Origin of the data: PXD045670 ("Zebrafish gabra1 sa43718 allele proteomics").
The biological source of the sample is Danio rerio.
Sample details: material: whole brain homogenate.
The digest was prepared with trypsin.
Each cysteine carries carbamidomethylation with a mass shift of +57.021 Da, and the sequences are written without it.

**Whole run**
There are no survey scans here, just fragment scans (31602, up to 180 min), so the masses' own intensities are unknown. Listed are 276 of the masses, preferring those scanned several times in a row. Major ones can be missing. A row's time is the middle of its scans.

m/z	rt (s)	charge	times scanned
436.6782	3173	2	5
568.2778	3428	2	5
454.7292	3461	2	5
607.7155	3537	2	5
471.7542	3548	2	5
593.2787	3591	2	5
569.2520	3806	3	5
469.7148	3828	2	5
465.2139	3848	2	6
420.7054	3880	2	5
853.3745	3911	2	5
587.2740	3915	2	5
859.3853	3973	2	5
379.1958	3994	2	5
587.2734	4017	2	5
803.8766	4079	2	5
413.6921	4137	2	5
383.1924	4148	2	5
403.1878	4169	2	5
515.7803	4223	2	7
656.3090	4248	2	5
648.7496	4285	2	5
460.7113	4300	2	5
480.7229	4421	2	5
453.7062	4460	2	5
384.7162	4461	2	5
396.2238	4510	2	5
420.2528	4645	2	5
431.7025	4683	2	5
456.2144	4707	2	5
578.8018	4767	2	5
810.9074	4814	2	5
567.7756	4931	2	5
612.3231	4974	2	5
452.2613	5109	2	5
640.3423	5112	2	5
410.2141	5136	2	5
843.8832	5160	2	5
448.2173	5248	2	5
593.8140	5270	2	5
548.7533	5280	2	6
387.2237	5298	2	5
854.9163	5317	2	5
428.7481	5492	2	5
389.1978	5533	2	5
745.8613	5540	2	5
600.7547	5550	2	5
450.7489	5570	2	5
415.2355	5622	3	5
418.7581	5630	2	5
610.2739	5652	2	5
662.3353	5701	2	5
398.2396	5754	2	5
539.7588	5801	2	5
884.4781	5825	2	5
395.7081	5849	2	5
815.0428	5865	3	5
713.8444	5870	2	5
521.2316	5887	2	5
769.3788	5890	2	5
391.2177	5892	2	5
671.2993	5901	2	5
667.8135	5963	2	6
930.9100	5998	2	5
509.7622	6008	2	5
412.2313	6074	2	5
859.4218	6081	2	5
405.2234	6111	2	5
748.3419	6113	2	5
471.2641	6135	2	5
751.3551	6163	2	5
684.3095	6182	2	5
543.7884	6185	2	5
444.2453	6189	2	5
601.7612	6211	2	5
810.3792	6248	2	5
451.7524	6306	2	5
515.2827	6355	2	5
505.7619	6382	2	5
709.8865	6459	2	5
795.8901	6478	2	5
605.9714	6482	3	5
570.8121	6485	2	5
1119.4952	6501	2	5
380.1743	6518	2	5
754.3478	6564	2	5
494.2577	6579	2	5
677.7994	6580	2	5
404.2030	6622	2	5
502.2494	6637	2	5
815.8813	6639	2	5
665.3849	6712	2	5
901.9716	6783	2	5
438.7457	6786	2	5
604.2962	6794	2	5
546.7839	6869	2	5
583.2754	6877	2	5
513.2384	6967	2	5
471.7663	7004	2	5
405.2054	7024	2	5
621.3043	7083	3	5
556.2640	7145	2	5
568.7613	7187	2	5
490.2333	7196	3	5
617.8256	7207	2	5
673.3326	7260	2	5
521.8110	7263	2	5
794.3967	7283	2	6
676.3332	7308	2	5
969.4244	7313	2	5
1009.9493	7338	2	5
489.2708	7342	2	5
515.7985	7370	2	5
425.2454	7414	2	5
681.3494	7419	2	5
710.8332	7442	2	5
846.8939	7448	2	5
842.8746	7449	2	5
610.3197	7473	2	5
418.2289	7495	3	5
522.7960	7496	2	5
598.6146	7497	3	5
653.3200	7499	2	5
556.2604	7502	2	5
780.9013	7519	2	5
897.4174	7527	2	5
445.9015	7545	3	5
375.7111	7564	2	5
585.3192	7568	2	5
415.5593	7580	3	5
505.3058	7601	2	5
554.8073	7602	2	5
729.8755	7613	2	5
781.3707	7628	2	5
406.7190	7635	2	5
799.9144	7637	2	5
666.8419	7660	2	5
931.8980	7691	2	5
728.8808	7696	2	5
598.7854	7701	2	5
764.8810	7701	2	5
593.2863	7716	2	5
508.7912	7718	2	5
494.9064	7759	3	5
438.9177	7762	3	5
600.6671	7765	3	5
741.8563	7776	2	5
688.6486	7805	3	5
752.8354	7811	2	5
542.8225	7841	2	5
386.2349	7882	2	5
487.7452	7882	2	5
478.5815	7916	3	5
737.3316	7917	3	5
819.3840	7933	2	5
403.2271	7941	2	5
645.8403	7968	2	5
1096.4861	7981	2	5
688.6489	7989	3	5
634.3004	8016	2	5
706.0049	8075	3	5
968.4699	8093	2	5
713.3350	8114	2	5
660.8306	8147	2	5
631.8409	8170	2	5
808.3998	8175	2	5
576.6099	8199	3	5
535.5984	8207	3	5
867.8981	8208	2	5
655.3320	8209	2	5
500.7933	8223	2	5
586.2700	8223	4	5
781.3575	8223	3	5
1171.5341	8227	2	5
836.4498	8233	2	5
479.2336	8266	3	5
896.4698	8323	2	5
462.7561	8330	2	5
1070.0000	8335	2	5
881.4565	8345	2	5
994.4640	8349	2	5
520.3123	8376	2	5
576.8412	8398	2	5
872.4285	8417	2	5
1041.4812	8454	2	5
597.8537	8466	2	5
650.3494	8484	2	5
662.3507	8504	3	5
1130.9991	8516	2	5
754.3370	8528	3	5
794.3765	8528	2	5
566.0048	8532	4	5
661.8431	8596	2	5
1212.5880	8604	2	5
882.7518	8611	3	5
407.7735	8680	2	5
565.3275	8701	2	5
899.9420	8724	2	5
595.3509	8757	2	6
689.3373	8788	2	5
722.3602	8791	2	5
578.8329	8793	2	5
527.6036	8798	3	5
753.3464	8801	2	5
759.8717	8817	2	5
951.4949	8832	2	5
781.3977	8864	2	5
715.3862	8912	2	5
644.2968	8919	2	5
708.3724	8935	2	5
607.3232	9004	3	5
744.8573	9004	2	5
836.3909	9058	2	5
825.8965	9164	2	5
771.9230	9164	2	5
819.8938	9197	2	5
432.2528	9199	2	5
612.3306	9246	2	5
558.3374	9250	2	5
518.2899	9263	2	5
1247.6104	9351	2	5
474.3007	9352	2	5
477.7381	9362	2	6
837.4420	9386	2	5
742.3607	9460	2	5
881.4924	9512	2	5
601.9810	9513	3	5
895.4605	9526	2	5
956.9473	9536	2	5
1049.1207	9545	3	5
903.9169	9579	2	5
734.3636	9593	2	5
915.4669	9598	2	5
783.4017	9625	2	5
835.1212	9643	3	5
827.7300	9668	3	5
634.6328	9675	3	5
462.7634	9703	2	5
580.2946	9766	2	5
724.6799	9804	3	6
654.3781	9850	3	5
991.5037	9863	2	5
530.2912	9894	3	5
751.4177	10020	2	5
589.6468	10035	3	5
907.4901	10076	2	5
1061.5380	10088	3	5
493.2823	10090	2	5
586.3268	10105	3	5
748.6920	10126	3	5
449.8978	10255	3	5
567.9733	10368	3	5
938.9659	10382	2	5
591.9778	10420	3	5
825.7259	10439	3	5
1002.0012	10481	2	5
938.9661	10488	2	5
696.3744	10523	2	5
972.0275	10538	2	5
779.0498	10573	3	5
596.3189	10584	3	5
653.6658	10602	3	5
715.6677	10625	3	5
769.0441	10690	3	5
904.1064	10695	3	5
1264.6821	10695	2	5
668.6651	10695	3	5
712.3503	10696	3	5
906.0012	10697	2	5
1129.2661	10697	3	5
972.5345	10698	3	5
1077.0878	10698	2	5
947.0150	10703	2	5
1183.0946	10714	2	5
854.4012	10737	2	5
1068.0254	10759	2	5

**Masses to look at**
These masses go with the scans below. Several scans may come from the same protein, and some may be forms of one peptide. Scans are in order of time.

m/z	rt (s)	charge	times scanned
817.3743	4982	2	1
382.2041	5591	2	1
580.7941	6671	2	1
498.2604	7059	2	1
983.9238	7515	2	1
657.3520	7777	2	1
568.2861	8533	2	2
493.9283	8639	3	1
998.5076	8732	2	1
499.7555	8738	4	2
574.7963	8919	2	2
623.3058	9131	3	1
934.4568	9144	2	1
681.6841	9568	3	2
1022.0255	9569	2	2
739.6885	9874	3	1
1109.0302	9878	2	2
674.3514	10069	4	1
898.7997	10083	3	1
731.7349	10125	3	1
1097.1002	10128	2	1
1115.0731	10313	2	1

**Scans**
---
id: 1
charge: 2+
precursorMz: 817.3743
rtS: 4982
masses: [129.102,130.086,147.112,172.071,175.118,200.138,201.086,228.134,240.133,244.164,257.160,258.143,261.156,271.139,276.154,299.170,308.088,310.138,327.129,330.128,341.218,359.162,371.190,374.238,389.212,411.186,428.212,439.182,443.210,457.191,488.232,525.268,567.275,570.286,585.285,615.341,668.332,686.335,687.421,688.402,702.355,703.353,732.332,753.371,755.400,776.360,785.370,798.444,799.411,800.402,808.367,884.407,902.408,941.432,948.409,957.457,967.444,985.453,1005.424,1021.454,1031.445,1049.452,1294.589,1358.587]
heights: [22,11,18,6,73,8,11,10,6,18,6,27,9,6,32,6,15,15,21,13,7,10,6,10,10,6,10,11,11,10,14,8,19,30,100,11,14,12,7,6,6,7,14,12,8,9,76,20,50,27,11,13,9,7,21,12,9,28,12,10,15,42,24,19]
Fragment annotation: y5 at 585.285 | precursor-CH4SO^2 at 785.370 | b9 at 1049.452 | y2 at 276.154 | b9-CH4SO at 985.453 | y2-H2O at 258.143 | b12-CH4SO at 1294.589 | y1-H2O at 129.102 | b8 at 948.409 | b12 at 1358.587 | y5-H2O at 567.275 | y1 at 147.112 | b9-H2O at 1031.445 | int(PPD) at 310.138 | b6 at 732.332 | y4 at 488.232 | b6-CH4SO at 668.332 | b8-CH4SO at 884.407 | y6 at 686.335 | precursor-H2O^2 at 808.367 | int(PPDE) at 439.182 | y1-NH3 at 130.086 | a9 at 1021.454 | y8 at 902.408 | int(TPPD) at 411.186
Candidates, best first:
- LREAM[Oxidation]DSETPPDEK (0.90)

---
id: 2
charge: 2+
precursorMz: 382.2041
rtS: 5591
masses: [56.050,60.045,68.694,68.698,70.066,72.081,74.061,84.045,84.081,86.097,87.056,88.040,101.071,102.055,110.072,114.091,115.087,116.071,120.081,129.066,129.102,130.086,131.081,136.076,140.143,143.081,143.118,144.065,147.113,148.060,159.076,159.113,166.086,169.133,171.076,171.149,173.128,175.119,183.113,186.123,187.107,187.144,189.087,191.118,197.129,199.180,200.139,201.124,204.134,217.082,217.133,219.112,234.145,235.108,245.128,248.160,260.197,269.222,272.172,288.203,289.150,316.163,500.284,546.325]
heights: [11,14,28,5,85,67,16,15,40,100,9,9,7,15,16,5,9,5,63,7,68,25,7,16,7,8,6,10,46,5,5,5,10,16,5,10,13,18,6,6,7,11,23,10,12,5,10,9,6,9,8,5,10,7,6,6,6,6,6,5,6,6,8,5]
Fragment annotation: P immonium at 70.066 | y1-H2O at 129.102 | V immonium at 72.081 | F immonium at 120.081 | y1 at 147.113 | K-NH3 immonium at 84.081 | y1-NH3 at 130.086 | a2 at 169.133 | T immonium at 74.061 | b2 at 197.129 | D immonium at 88.040 | y2-NH3 at 187.107 | y2-H2O at 186.123 | y2 at 204.134
Candidates, best first:
- PVDFTGK (0.90)

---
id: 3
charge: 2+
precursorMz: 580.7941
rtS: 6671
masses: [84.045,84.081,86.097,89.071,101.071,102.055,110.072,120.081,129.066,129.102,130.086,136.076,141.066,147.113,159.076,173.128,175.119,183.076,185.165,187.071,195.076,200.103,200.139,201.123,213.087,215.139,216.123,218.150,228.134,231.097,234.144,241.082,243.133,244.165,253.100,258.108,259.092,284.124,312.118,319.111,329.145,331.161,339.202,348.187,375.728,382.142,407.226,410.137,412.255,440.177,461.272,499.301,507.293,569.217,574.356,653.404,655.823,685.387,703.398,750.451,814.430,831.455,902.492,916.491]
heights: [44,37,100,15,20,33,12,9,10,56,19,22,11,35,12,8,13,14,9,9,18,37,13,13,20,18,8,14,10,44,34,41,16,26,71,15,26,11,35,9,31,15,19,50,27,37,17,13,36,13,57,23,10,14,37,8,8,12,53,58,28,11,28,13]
Fragment annotation: L/I immonium at 86.097 | y4 at 461.272 | y1-H2O at 129.102 | y6 at 703.398 | y3 at 348.187 | E-H2O immonium at 84.045 | a2 at 231.097 | b2-H2O at 241.082 | int(AQ) at 200.103 | y5 at 574.356 | K-NH3 immonium at 84.081 | y1 at 147.113 | b3-H2O at 312.118 | y2 at 234.144 | a1 at 102.055 | int(EAQ) at 329.145 | y8 at 902.492 | y7-NH3 at 814.430 | b2 at 259.092 | Q immonium at 101.071 | y1-NH3 at 130.086 | int(EI-CO) at 215.139 | y7-H2O^2 at 407.226 | int(EI) at 243.133 | y3-NH3 at 331.161 | int(QE) at 258.108 | b5-H2O at 569.217 | int(LN-CO) at 200.139 | b4-H2O at 440.177 | y6-H2O at 685.387 | y7 at 831.455 | int(LN) at 228.134
Candidates, best first:
- EEAQEILNSK (0.99)

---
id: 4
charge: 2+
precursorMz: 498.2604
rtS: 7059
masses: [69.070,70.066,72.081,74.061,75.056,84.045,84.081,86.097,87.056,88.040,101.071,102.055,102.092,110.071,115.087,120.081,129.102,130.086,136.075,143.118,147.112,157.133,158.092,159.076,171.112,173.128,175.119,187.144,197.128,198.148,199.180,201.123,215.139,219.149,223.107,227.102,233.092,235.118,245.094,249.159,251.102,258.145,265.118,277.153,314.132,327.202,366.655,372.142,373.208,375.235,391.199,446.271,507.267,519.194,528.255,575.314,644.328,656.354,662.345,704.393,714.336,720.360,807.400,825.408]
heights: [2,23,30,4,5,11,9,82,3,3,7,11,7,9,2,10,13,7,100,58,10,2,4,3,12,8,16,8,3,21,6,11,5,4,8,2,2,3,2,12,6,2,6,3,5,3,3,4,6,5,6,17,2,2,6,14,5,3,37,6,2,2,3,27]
Fragment annotation: Y immonium at 136.075 | L/I immonium at 86.097 | a2 at 143.118 | y6 at 662.345 | y7 at 825.408 | y4 at 446.271 | y1 at 175.119 | y5 at 575.314 | int(IY-CO) at 249.159 | b2 at 171.112 | int(SL) at 201.123 | E-H2O immonium at 84.045 | E immonium at 102.055 | int(SL-CO) at 173.128 | int(YS-CO) at 223.107 | int(YS) at 251.102 | y3 at 375.235 | y1-NH3 at 158.092 | int(IY) at 277.153 | int(AS) at 159.076 | y7-H2O at 807.400 | int(YS-H2O) at 233.092
Candidates, best first:
- GIYSEASLR (0.99)

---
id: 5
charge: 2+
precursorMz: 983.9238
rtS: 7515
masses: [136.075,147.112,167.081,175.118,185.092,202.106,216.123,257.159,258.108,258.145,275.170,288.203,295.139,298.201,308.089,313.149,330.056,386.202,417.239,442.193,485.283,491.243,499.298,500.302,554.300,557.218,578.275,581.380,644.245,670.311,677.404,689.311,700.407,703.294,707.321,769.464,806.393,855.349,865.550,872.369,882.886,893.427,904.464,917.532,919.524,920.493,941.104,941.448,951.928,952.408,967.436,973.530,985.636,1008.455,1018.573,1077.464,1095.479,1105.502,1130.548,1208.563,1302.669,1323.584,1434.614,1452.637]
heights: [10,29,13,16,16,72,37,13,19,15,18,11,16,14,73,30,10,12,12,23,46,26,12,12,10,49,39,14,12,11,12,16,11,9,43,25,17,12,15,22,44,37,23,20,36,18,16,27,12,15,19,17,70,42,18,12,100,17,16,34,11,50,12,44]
Fragment annotation: y10 at 1095.479 | y12 at 1323.584 | int(PSQED) at 557.218 | y16^2 at 882.886 | y13 at 1452.637 | y6 at 707.321 | y9 at 1008.455 | y5 at 578.275 | y8 at 893.427 | y11 at 1208.563 | int(PSQ) at 313.149 | y1 at 147.112 | y4 at 491.243 | int(PSQE) at 442.193 | b8 at 872.369 | int(QE) at 258.108 | y2 at 275.170 | y7 at 806.393 | int(SP) at 185.092 | int(PSQ-H2O) at 295.139 | y6-H2O at 689.311 | y2-NH3 at 258.145 | y2-H2O at 257.159 | int(SP-H2O) at 167.081 | y3-H2O at 386.202 | y13-H2O at 1434.614 | b6 at 644.245 | y10-H2O at 1077.464 | b8-NH3 at 855.349
Candidates, best first:
- DSPSQEDISDSVESSEQK (0.99)

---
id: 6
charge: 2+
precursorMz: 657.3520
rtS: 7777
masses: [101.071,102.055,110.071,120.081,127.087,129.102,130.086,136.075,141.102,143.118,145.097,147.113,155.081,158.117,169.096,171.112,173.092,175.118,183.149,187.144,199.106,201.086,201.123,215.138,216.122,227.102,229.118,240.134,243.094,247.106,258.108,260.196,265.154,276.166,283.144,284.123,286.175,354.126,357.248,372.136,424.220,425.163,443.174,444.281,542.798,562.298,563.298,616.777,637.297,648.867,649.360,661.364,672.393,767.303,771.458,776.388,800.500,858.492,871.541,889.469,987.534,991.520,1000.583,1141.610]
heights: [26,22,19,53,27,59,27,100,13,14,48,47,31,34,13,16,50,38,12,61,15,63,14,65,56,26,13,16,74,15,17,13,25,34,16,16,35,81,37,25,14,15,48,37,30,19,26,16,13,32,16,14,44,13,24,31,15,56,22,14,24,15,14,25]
Fragment annotation: no assignments
Candidates, best first: no reliable match

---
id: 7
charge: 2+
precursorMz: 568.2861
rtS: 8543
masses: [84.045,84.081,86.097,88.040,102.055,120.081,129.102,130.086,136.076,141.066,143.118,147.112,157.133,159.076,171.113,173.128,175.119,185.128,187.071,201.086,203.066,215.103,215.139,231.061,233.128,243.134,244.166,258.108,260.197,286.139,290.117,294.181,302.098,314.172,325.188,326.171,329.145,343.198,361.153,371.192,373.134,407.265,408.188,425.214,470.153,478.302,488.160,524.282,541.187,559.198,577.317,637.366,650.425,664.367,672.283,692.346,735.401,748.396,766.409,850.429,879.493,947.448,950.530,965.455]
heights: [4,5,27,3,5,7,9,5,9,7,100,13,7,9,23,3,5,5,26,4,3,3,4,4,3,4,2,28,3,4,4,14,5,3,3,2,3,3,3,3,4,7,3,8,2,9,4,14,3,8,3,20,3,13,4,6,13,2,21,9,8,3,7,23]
Fragment annotation: a2 at 143.118 | int(AGE) at 258.108 | L/I immonium at 86.097 | int(DA) at 187.071 | b2 at 171.113 | y9 at 965.455 | y2 at 294.181 | y6 at 664.367 | y7 at 735.401 | y1 at 147.112 | y4 at 478.302 | y8 at 850.429 | int(DA-CO) at 159.076 | y1-H2O at 129.102 | y3 at 407.265 | F immonium at 120.081 | int(AL-CO) at 157.133 | K-NH3 immonium at 84.081 | y1-NH3 at 130.086 | int(DDA) at 302.098 | int(AL) at 185.128 | E immonium at 102.055 | b3 at 286.139 | int(DAGE) at 373.134 | int(DD) at 231.061 | E-H2O immonium at 84.045 | int(EA) at 201.086 | int(GEAL) at 371.192 | D immonium at 88.040 | int(AGEA) at 329.145 | int(VD) at 215.103 | int(EAL) at 314.172 | int(DD-CO) at 203.066 | y9-H2O at 947.448
Candidates, best first:
- AVDDAGEALFK (0.99)

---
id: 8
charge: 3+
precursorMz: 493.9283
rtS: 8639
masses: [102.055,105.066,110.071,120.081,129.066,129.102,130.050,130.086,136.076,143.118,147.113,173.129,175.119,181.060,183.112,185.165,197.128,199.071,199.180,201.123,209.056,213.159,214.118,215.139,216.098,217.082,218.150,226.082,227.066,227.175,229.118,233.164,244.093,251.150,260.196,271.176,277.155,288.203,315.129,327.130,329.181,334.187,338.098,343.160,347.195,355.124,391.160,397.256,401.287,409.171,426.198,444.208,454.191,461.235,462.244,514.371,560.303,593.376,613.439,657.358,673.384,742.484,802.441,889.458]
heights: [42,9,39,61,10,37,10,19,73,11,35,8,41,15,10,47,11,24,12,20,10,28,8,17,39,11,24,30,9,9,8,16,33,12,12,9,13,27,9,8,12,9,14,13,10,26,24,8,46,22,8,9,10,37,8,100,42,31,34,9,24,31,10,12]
Fragment annotation: Y immonium at 136.076 | a2 at 185.165 | y5 at 560.303 | E immonium at 102.055 | y4 at 461.235 | y1-H2O at 129.102 | y1 at 147.113 | b2 at 213.159 | y6 at 673.384 | y2 at 218.150 | y2-NH3 at 201.123 | y1-NH3 at 130.086 | int(VNE) at 343.160 | y3-H2O at 329.181 | y8 at 889.458 | y3 at 347.195 | int(NEA) at 315.129 | y4-NH3 at 444.208
Candidates, best first:
- IVSQYSELVNEAK (0.99)
Further peaks fit a co-eluting peptide: ENEVLLLR (2+), giving y1 at 175.119 | b2 at 244.093 | y2 at 288.203 | y3 at 401.287 | y4 at 514.371 | y5 at 613.439 | y6 at 742.484

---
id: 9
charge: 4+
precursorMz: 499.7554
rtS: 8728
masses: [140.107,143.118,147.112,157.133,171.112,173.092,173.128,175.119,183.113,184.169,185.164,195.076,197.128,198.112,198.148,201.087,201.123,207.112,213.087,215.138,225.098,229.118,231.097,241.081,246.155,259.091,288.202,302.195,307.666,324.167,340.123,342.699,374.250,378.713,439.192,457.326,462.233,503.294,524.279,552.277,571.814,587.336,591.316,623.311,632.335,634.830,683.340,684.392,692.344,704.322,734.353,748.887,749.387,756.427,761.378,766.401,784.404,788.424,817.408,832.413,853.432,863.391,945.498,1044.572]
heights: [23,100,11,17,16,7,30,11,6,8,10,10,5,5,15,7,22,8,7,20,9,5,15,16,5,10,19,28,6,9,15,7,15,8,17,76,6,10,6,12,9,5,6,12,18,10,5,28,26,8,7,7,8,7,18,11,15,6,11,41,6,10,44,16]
Fragment annotation: a2 at 143.118 | y8 at 945.498 | y7 at 832.413 | y12^2 at 692.344 | y5 at 632.335 | y6 at 761.378 | int(DSHV) at 439.192 | y9 at 1044.572 | b2 at 171.112 | int(DSH) at 340.123 | y3 at 374.250 | y14^2 at 784.404 | y1 at 147.112 | y11^2 at 634.830 | y4 at 503.294 | int(SHV) at 324.167 | y13^2 M+1 at 749.387 | y13^2 at 748.887 | y5-H2O^2 at 307.666 | y10^2 at 591.316 | y12-H2O^2 at 683.340
Candidates, best first:
- GIEEAIDSHVIAEEEARK (0.99)

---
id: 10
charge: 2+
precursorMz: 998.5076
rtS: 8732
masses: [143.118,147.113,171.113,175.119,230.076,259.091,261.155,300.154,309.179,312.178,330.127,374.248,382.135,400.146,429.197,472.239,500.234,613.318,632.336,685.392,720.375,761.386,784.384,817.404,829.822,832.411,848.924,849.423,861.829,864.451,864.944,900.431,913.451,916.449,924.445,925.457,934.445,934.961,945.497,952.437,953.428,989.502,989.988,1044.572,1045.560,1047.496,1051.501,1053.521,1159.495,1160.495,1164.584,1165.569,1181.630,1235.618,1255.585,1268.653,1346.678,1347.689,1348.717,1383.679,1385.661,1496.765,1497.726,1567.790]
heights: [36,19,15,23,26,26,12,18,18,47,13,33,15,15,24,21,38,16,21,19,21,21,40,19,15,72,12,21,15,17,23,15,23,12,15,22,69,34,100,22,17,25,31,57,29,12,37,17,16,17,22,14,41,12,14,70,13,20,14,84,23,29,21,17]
The same neutral mass as scan 9, at another charge and at about the same time. The peaks in common include that scan's b2, y1, y3, y5, y6, y7, y8 and y9.
Fragment annotation: y8 at 945.497 | y12 at 1383.679 | y7 at 832.411 | y11 at 1268.653 | y9 at 1044.572 | y10 at 1181.630 | b5 at 500.234 | b10 at 1051.501 | a2 at 143.118 | y3 at 374.248 | precursor-NH3^2 at 989.988 | y13 at 1496.765 | int(EE) at 259.091 | precursor-H2O^2 at 989.502 | b4 at 429.197 | y16^2 at 913.451 | b17^2 at 925.457 | b11 at 1164.584 | b9 at 952.437 | y15^2 M+1 at 849.423 | y5 at 632.336 | a5 at 472.239 | y6 at 761.386 | y1 at 147.113 | b3 at 300.154 | y14 at 1567.790 | b6 at 613.318 | a9 at 924.445 | b2 at 171.113 | int(EEA) at 330.127 | y15^2 at 848.924 | b17-H2O^2 at 916.449 | b12 at 1235.618
Candidates, best first:
- GIEEAIDSHVIAEEEARK (0.99)

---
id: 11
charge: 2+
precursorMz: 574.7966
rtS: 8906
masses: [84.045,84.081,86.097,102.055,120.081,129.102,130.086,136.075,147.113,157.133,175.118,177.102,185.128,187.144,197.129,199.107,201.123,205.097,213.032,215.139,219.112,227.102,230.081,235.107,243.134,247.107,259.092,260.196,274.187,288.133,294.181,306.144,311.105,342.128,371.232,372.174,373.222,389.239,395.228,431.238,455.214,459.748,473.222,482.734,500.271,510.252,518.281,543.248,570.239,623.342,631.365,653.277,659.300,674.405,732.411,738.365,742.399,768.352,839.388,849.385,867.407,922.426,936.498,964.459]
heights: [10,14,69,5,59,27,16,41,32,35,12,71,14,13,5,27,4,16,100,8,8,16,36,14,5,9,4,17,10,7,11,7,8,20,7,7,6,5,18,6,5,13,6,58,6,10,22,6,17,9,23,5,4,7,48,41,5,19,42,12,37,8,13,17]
Fragment annotation: L/I immonium at 86.097 | F immonium at 120.081 | y8^2 at 482.734 | y6 at 738.365 | y7 at 867.407 | a2 at 157.133 | y1 at 147.113 | y1-H2O at 129.102 | int(PED) at 342.128 | y3 at 395.228 | y8 at 964.459 | int(PEDLD) at 570.239 | y1-NH3 at 130.086 | K-NH3 immonium at 84.081 | b2 at 185.128 | y2 at 294.181 | y4 at 510.252 | E-H2O immonium at 84.045 | y5 at 623.342 | E immonium at 102.055 | int(PEDL) at 455.214
Candidates, best first:
- LAPEDLDTFK (0.99)

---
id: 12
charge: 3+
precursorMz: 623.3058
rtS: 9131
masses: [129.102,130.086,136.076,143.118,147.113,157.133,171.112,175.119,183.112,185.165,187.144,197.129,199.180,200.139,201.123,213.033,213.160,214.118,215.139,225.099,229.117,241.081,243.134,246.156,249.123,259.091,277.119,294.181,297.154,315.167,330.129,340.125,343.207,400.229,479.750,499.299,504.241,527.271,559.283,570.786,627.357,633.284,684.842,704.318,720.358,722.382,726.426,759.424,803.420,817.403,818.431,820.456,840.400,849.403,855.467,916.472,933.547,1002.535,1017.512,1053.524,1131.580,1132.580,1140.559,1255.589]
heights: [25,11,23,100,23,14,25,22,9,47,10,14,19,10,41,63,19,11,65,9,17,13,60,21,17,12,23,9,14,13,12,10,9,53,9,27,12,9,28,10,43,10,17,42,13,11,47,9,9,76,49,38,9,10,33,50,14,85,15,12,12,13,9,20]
Relative to scan 9, this peptide measures about 128.10 Da lighter. Shared peaks include scan 9's b2. Moved by the same mass: scan 9's y3 to 246.156 (y2 here), y5 to 504.241 (y4 here), y6 to 633.284 (y5 here), y7 to 704.318 (y6 here), y8 to 817.403 (y7 here).
Fragment annotation: a2 at 143.118 | y7 at 817.403 | y8 at 916.472 | y6 at 704.318 | b2 at 171.112 | y1 at 175.119 | y2 at 246.156 | y11 at 1255.589 | y12^2 at 684.842 | y13^2 at 720.358 | y4 at 504.241 | int(EEA) at 330.129 | y9 at 1053.524 | y10^2 at 570.786 | int(DSH) at 340.125 | y15^2 at 849.403 | y5 at 633.284 | y10 at 1140.559 | y9^2 at 527.271 | y15-H2O^2 at 840.400
Candidates, best first:
- GIEEAIDSHVIAEEEAR (0.99)

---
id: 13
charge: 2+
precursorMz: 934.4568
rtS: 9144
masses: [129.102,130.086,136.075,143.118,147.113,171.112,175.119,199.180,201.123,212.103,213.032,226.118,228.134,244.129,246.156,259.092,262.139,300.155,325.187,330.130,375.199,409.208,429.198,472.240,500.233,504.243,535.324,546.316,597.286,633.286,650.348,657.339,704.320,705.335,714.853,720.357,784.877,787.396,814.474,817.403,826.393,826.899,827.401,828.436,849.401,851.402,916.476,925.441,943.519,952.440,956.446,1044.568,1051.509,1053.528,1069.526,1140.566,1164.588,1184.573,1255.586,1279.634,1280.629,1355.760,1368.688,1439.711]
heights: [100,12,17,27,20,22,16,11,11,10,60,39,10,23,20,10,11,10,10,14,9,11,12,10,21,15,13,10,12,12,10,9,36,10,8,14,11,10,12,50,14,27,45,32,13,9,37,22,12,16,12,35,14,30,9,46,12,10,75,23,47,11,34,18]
The same neutral mass as scan 12, at another charge and at about the same time. Shared peaks include scan 12's y6, y7, y8, y9, y10, y11, y13^2 and y15^2.
Fragment annotation: y11 at 1255.586 | y7 at 817.403 | y10 at 1140.566 | y8 at 916.476 | y6 at 704.320 | y12 at 1368.688 | y9 at 1053.528 | a2 at 143.118 | b2 at 171.112 | precursor-H2O^2 at 925.441 | b5 at 500.233 | y2 at 246.156 | y13 at 1439.711 | y1 at 175.119 | b9 at 952.440 | y4 at 504.243 | y13^2 at 720.357 | b10 at 1051.509 | int(EEA) at 330.130 | y15^2 at 849.401 | b11 at 1164.588 | y5 at 633.286 | b4 at 429.198 | y14^2 at 784.877 | int(EE) at 259.092 | b3 at 300.155 | a5 at 472.240 | y3 at 375.199
Candidates, best first:
- GIEEAIDSHVIAEEEAR (0.99)

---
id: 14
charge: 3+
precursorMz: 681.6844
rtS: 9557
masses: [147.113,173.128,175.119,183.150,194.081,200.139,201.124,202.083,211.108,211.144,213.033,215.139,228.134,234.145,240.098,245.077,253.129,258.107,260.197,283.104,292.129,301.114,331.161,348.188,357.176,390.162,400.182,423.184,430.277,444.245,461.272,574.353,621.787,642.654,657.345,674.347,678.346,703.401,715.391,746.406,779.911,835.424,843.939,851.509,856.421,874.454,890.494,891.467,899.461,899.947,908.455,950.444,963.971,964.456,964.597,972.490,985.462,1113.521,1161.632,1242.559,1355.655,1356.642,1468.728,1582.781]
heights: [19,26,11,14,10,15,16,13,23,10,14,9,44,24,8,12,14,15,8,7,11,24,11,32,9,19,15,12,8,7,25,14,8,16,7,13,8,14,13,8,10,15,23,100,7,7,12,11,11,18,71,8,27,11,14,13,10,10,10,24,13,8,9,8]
Compared with scan 3, this peptide measures about 882.46 Da heavier. Shared peaks include that scan's y1, y2, y3, y4, y5 and y6.
Fragment annotation: y15^2 at 908.455 | b2 at 228.134 | y3 at 348.188 | y16-NH3^2 at 963.971 | y4 at 461.272 | y2 at 234.145 | b2-NH3 at 211.108 | y14^2 at 843.939 | y1 at 147.113 | y15-NH3^2 at 899.947 | int(QE) at 258.107 | a2 at 200.139 | y14-NH3^2 at 835.424 | y5 at 574.353 | y6 at 703.401 | y16^2 at 972.490 | int(NS) at 202.083 | y12^2 at 715.391 | y3-NH3 at 331.161 | y15-H2O^2 at 899.461 | y13^2 at 779.911 | b3 at 357.176 | int(QE-H2O) at 240.098 | b13 at 1582.781 | y4-NH3 at 444.245
Candidates, best first:
- VQEQELREEAQEILNSK (0.99)
Further peaks fit a co-eluting peptide: DGQVLPVPNVVAR (2+), giving y1 at 175.119 | b3 at 301.114 | b4 at 400.182 | y8 at 851.509 | y9 at 964.597

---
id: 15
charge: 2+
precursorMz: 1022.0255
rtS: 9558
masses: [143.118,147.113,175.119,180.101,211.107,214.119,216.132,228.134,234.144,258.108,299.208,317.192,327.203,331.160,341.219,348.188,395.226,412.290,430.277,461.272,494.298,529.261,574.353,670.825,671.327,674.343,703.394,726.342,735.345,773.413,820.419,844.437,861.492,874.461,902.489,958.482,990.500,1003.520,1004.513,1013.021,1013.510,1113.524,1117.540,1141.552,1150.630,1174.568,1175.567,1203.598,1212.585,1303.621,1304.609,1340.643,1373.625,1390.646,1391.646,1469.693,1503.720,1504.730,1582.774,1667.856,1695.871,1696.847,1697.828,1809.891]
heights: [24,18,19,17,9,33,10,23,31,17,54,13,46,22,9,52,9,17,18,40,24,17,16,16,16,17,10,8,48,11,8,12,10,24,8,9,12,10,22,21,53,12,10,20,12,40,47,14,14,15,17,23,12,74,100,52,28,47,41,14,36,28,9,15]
Same neutral mass as scan 14, at another charge and at about the same time. Shared peaks include that scan's b2, b13, y1, y2, y3, y4, y5 and y6.
Fragment annotation: precursor-NH3^2 at 1013.510 | b12 at 1469.693 | y3 at 348.188 | b12^2 at 735.345 | b13 at 1582.774 | y4 at 461.272 | b14 at 1695.871 | y2 at 234.144 | b11 at 1340.643 | b2 at 228.134 | y3-NH3 at 331.160 | precursor-H2O^2 at 1013.021 | b9 at 1141.552 | y1 at 147.113 | b11^2 M+1 at 671.327 | y5 at 574.353 | b11^2 at 670.825 | b15 at 1809.891 | b10 at 1212.585 | a14 at 1667.856 | y2-H2O at 216.132 | y6 at 703.394 | int(ILN) at 341.219 | b2-NH3 at 211.107 | y8 at 902.489 | b12-H2O^2 at 726.342
Candidates, best first:
- VQEQELREEAQEILNSK (0.99)

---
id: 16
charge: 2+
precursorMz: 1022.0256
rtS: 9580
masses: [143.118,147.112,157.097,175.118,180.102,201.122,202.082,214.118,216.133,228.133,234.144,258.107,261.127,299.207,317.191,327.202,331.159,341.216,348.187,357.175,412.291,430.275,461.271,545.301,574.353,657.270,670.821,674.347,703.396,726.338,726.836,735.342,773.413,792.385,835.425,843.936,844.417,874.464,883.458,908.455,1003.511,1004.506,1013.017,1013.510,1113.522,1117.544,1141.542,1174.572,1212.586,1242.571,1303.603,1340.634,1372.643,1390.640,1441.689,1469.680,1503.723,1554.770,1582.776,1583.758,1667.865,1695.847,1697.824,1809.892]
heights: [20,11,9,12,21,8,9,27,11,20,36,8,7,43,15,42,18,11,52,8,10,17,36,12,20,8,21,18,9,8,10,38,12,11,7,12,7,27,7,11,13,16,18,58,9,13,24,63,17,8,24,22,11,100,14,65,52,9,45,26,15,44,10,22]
The same precursor as scan 15 and at about the same time. The peaks in common include scan 15's b14, b15, y1, y2, y3, y4, y5 and y6.
Fragment annotation: b12 at 1469.680 | precursor-NH3^2 at 1013.510 | y3 at 348.187 | b13 at 1582.776 | b14 at 1695.847 | b12^2 at 735.342 | y2 at 234.144 | y4 at 461.271 | b9 at 1141.542 | b11 at 1340.634 | b15 at 1809.892 | b11^2 at 670.821 | b2 at 228.133 | y5 at 574.353 | y3-NH3 at 331.159 | precursor-H2O^2 at 1013.017 | b10 at 1212.586 | a12 at 1441.689 | y14^2 at 843.936 | y1 at 147.112 | int(ILN) at 341.216 | y15^2 at 908.455 | y2-H2O at 216.133 | b12-NH3^2 at 726.836 | y6 at 703.396 | a13 at 1554.770 | int(NS) at 202.082 | int(QE) at 258.107 | b12-H2O^2 at 726.338 | b3 at 357.175 | y14-NH3^2 at 835.425 | b7 at 883.458
Candidates, best first:
- VQEQELREEAQEILNSK (0.99)

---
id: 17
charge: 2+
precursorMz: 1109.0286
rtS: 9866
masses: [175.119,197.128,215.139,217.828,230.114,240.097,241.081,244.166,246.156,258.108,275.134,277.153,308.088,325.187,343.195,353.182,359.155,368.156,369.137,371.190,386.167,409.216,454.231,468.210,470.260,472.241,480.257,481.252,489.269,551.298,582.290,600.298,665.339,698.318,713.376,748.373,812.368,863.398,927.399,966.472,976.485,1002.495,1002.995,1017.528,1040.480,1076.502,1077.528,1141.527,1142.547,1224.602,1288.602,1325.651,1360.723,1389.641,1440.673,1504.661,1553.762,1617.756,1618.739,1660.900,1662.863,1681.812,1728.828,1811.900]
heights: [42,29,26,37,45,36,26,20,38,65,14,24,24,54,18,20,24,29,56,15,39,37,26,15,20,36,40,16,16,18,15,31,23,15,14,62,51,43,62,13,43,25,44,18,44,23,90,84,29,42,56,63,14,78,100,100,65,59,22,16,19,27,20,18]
Fragment annotation: y13 at 1504.661 | y13-CH4SO at 1440.673 | y10-CH4SO at 1077.528 | y10 at 1141.527 | y12 at 1389.641 | y14-CH4SO at 1553.762 | int(QE) at 258.108 | y12-CH4SO at 1325.651 | y7-CH4SO at 748.373 | y8 at 927.399 | y14 at 1617.756 | y11 at 1288.602 | b3-H2O at 325.187 | y7 at 812.368 | int(TQ) at 230.114 | y9 at 1040.480 | y8-CH4SO at 863.398 | y9-CH4SO at 976.485 | y1 at 175.119 | y11-CH4SO at 1224.602 | y4 at 480.257 | int(QEQ) at 386.167 | y2 at 246.156 | y3 at 409.216 | b4 at 472.241 | int(QE-H2O) at 240.097 | b5 at 600.298 | b2-H2O at 197.128 | int(QEQ-H2O) at 368.156 | y15-CH4SO at 1681.812 | b2 at 215.139 | b4-H2O at 454.231 | int(TQE) at 359.155 | y6 at 665.339 | int(EQL-H2O) at 353.182 | b3 at 343.195 | y5 at 551.298 | int(EQL) at 371.190 | b5-H2O at 582.290 | b6 at 713.376
Candidates, best first:
- LTQEQLDTFTLDM[Oxidation]NAAYAR (0.99)

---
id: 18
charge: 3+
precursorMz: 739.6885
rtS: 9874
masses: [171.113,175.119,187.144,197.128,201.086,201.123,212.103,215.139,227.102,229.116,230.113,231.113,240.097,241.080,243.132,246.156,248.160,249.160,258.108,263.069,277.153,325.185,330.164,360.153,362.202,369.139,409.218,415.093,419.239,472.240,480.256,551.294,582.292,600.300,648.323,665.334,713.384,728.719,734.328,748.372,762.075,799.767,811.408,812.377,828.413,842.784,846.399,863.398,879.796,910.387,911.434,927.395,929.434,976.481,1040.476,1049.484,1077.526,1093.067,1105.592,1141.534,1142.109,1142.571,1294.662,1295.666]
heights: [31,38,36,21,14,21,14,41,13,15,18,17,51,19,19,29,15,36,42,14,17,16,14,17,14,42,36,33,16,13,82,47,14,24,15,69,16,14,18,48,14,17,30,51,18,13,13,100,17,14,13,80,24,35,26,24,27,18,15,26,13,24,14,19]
The same neutral mass as scan 17, at another charge and at about the same time. The peaks in common include scan 17's y3, y4, y5, y6, y7, y8, y9 and y10.
Fragment annotation: y8-CH4SO at 863.398 | y4 at 480.256 | y8 at 927.395 | y6 at 665.334 | y7 at 812.377 | int(QE-H2O) at 240.097 | y7-CH4SO at 748.372 | y5 at 551.294 | int(QE) at 258.108 | b2 at 215.139 | y1 at 175.119 | a2 at 187.144 | y3 at 409.218 | y9-CH4SO at 976.481 | y2 at 246.156 | y10-CH4SO at 1077.526 | y10 at 1141.534 | y9 at 1040.476 | y16-NH3^2 at 929.434 | b5 at 600.300 | b2-H2O at 197.128 | b7 at 828.413 | int(TQ) at 230.113 | b3-H2O at 325.185 | b6 at 713.384 | b5-H2O at 582.292 | int(TQ-H2O) at 212.103 | int(DM[Oxidation]) at 263.069 | int(LDT) at 330.164 | y8-NH3 at 910.387 | b8-H2O at 911.434 | b4 at 472.240
Candidates, best first:
- LTQEQLDTFTLDM[Oxidation]NAAYAR (0.99)

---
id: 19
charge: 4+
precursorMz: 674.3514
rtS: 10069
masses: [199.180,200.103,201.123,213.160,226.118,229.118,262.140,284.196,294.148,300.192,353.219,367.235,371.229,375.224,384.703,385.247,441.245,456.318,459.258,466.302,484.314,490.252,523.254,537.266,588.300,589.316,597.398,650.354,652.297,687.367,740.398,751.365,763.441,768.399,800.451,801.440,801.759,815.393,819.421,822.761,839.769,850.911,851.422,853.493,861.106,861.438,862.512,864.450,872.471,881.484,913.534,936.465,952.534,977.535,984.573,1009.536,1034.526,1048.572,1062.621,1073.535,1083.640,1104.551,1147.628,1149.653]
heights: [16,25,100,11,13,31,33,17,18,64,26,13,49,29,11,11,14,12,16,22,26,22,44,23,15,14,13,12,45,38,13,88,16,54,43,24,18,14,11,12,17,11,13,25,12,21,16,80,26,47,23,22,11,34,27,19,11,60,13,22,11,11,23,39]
Fragment annotation: a2 at 201.123 | b8-NH3 at 864.450 | b10-NH3 at 1048.572 | b7 at 768.399 | b8 at 881.484 | b9-NH3 at 977.535 | y2 at 262.140 | b2 at 229.118 | y3 at 375.224 | y8-CH4SO at 872.471 | a8 at 853.493 | y9^2 at 537.266 | y4 at 490.252 | y8 at 936.465 | y9 at 1073.535 | y23^3 M+1 at 861.438 | y9-CH4SO at 1009.536 | b8^2 at 441.245 | y14^2 at 815.393 | y5 at 589.316 | int(PQ) at 226.118 | y23^3 at 861.106 | y22^3 at 822.761 | b7^2 at 384.703 | y15^2 at 850.911 | int(IV) at 213.160
Candidates, best first:
- IDSARPQILAAEENLHSM[Oxidation]IVDLDK (0.99)

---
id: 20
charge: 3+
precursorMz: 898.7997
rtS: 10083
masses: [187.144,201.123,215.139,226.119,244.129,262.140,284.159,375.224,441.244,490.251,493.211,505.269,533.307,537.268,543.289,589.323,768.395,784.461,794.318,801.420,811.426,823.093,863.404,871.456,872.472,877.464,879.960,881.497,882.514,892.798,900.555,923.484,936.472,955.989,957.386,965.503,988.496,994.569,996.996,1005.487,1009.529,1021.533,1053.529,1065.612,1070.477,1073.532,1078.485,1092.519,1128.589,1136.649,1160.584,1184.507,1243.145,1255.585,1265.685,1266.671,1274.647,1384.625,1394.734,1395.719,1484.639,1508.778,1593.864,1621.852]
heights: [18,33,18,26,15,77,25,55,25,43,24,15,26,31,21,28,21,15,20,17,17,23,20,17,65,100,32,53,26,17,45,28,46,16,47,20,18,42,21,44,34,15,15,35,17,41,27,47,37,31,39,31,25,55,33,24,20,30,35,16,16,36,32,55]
Same neutral mass as scan 19, in a different charge state and at about the same time. Recurring here: scan 19's b8^2, y2, y3, y4, y5, y8, y9 and y9^2.
Fragment annotation: precursor-CH4SO^3 at 877.464 | y2 at 262.140 | y8-CH4SO at 872.472 | b15 at 1621.852 | y3 at 375.224 | b8 at 881.497 | y8 at 936.472 | y4 at 490.251 | b9 at 994.569 | y9 at 1073.532 | b21^2 at 1160.584 | b14 at 1508.778 | b13 at 1394.734 | b10 at 1065.612 | y9-CH4SO at 1009.529 | a2 at 201.123 | b12 at 1265.685 | a15 at 1593.864 | b16^2 at 879.960 | b11 at 1136.649 | y9^2 at 537.268 | b17^2 at 923.484 | y5 at 589.323 | int(PQ) at 226.119 | b10^2 at 533.307 | b8^2 at 441.244 | b18^2 at 996.996 | b5 at 543.289 | b7 at 768.395 | b23^2 at 1274.647 | b18-NH3^2 at 988.496 | precursor-H2O^3 at 892.798 | b16-NH3^2 at 871.456 | b15^2 at 811.426 | y2-H2O at 244.129 | b19^2 at 1053.529 | y9-CH4SO^2 at 505.269
Candidates, best first:
- IDSARPQILAAEENLHSM[Oxidation]IVDLDK (0.99)

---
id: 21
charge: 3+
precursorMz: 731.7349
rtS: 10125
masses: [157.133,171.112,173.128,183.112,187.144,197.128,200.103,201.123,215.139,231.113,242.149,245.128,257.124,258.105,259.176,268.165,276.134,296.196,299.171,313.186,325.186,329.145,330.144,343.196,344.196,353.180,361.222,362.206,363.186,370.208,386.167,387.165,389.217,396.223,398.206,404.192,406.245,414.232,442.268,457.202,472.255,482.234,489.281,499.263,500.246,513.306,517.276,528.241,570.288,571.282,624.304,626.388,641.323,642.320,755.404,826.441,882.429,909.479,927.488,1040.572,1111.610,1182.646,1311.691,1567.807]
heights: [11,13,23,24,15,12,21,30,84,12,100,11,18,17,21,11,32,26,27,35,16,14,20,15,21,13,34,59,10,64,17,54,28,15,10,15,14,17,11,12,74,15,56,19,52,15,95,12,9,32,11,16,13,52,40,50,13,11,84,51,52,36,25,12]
Fragment annotation: int(AIG) at 242.149 | y9 at 927.488 | int(QAIG) at 370.208 | y4 at 500.246 | y6 at 642.320 | y11 at 1111.610 | y10 at 1040.572 | y8 at 826.441 | y7 at 755.404 | y12 at 1182.646 | int(LQA) at 313.186 | y5 at 571.282 | b2 at 201.123 | b3-H2O at 296.196 | y13 at 1311.691 | b2-H2O at 183.112 | a2 at 173.128 | int(GAQ) at 257.124 | int(GAQE) at 386.167 | int(TLQA) at 414.232 | b6 at 626.388 | int(TLQ-H2O) at 325.186 | b5 at 513.306 | int(TLQ) at 343.196 | y4-H2O at 482.234 | int(AQE) at 329.145 | y16 at 1567.807 | y9-H2O at 909.479 | y6-H2O at 624.304 | b4 at 442.268 | y3 at 363.186
Candidates, best first:
- VTLQAIGAQEAALTAIAAHTDK (0.99)

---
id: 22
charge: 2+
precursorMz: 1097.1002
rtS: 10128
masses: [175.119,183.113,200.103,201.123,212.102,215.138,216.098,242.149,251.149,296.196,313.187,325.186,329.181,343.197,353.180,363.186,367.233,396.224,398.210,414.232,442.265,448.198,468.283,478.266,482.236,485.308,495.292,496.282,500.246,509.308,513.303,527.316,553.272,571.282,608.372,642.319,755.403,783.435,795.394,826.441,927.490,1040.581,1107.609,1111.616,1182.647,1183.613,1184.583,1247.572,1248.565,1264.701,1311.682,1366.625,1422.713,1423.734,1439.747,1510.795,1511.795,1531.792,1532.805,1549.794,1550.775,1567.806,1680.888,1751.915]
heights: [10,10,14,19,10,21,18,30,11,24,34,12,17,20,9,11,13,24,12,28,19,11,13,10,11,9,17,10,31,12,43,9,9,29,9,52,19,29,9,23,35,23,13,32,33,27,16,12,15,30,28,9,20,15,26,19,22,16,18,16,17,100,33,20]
Same neutral mass as scan 21, in a different charge state and at about the same time. The peaks in common include that scan's y7, y8, y9, y10, y11, y12, y13 and y16.
Fragment annotation: y16 at 1567.806 | y6 at 642.319 | b5 at 513.303 | y9 at 927.490 | int(LQA) at 313.187 | y12 at 1182.647 | y17 at 1680.888 | y11 at 1111.616 | y4 at 500.246 | int(LQ) at 242.149 | y5 at 571.282 | y13 at 1311.682 | int(TLQA) at 414.232 | y14 at 1439.747 | b3-H2O at 296.196 | y10 at 1040.581 | y8 at 826.441 | y15 M+1 at 1511.795 | int(TL) at 215.138 | y18 at 1751.915 | int(TLQ) at 343.197 | y14-NH3 at 1422.713 | y15 at 1510.795 | y7 at 755.403 | b4 at 442.265 | b2 at 201.123 | y16-NH3 at 1550.775 | b5-H2O at 495.292 | y16-H2O at 1549.794 | int(QA) at 200.103 | int(TLQ-H2O) at 325.186 | y4-H2O at 482.236 | y3 at 363.186 | b2-H2O at 183.113 | y5-H2O at 553.272 | b6-H2O at 608.372 | a5 at 485.308
Candidates, best first:
- VTLQAIGAQEAALTAIAAHTDK (0.99)

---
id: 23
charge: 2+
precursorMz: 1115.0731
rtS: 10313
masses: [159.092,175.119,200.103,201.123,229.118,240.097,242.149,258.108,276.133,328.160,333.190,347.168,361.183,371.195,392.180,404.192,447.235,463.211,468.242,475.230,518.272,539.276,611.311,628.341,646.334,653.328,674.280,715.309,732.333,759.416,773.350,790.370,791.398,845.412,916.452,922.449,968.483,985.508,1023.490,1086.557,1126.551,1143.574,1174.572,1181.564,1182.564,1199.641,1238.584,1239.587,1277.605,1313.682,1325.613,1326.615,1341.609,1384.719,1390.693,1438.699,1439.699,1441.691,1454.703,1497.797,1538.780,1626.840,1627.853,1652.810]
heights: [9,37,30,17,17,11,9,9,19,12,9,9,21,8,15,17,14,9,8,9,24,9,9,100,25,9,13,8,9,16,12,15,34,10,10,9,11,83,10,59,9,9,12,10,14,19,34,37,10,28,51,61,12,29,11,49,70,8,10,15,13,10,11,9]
Fragment annotation: y8 at 985.508 | y9 at 1086.557 | b2 at 200.103 | y12 at 1384.719 | y11 at 1313.682 | y5 at 646.334 | y4 at 518.272 | y10 at 1199.641 | int(QFQ) at 404.192 | y6 at 759.416 | y13 at 1497.797 | y3 at 447.235 | y14 M+1 at 1627.853 | y8-NH3 at 968.483 | y14 at 1626.840 | b7 at 845.412 | b8 at 916.452 | b4 at 475.230 | y2 at 333.190 | b10-NH3 at 1126.551 | int(PEIQAN) at 653.328 | b6 at 732.333 | b10 at 1143.574 | b3 at 347.168 | W immonium at 159.092 | int(QEL) at 371.195 | b6-NH3 at 715.309 | int(PEIQ) at 468.242
Candidates, best first:
- AQFQQELANITPEIQANWK (0.99)
Further peaks fit a co-eluting peptide: DLYANNVLSGGTTMYPGIADR (2+), giving y1 at 175.119 | b2 at 229.118 | y3 at 361.183 | b3 at 392.180 | y6 at 628.341 | b7 at 790.370 | y8 at 922.449 | y9 at 1023.490 | y11 at 1181.564 | y12 at 1238.584 | y13 at 1325.613 | y14 at 1438.699

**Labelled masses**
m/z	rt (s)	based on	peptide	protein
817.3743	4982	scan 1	LREAM[Oxidation]DSETPPDEK	immt
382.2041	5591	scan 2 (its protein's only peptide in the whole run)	PVDFTGK	rbp2b (rests on one peptide)
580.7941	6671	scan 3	EEAQEILNSK	immt
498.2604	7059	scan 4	GIYSEASLR	immt
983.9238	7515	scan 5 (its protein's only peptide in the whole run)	DSPSQEDISDSVESSEQK	timeless (rests on one peptide)
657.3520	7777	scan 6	not assigned	-
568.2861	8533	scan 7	AVDDAGEALFK	immt
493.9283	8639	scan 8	IVSQYSELVNEAK	immt
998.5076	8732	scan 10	GIEEAIDSHVIAEEEARK	immt
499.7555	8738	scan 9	GIEEAIDSHVIAEEEARK	immt
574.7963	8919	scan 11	LAPEDLDTFK	immt
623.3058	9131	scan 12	GIEEAIDSHVIAEEEAR	immt
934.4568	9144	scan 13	GIEEAIDSHVIAEEEAR	immt
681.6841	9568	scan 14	VQEQELREEAQEILNSK	immt
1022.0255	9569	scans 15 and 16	VQEQELREEAQEILNSK	immt
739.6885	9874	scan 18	LTQEQLDTFTLDM[Oxidation]NAAYAR	immt
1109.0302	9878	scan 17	LTQEQLDTFTLDM[Oxidation]NAAYAR	immt
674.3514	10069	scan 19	IDSARPQILAAEENLHSM[Oxidation]IVDLDK	immt
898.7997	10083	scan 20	IDSARPQILAAEENLHSM[Oxidation]IVDLDK	immt
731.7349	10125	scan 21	VTLQAIGAQEAALTAIAAHTDK	immt
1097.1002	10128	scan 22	VTLQAIGAQEAALTAIAAHTDK	immt
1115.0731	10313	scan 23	AQFQQELANITPEIQANWK	immt

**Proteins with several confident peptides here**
- Scans 1, 3, 4, 7, 8, 9, 10, 11, 12, 13, 14, 15, 16, 17, 18, 19, 20, 21, 22 and 23: 13 peptides of MICOS complex subunit MIC60 (immt, Q6PFS4). These scans cover residues 243-278, 293-303, 323-346, 360-391, 501-517, 528-546, 549-566, 625-633 and 681-690 of its 757 residues.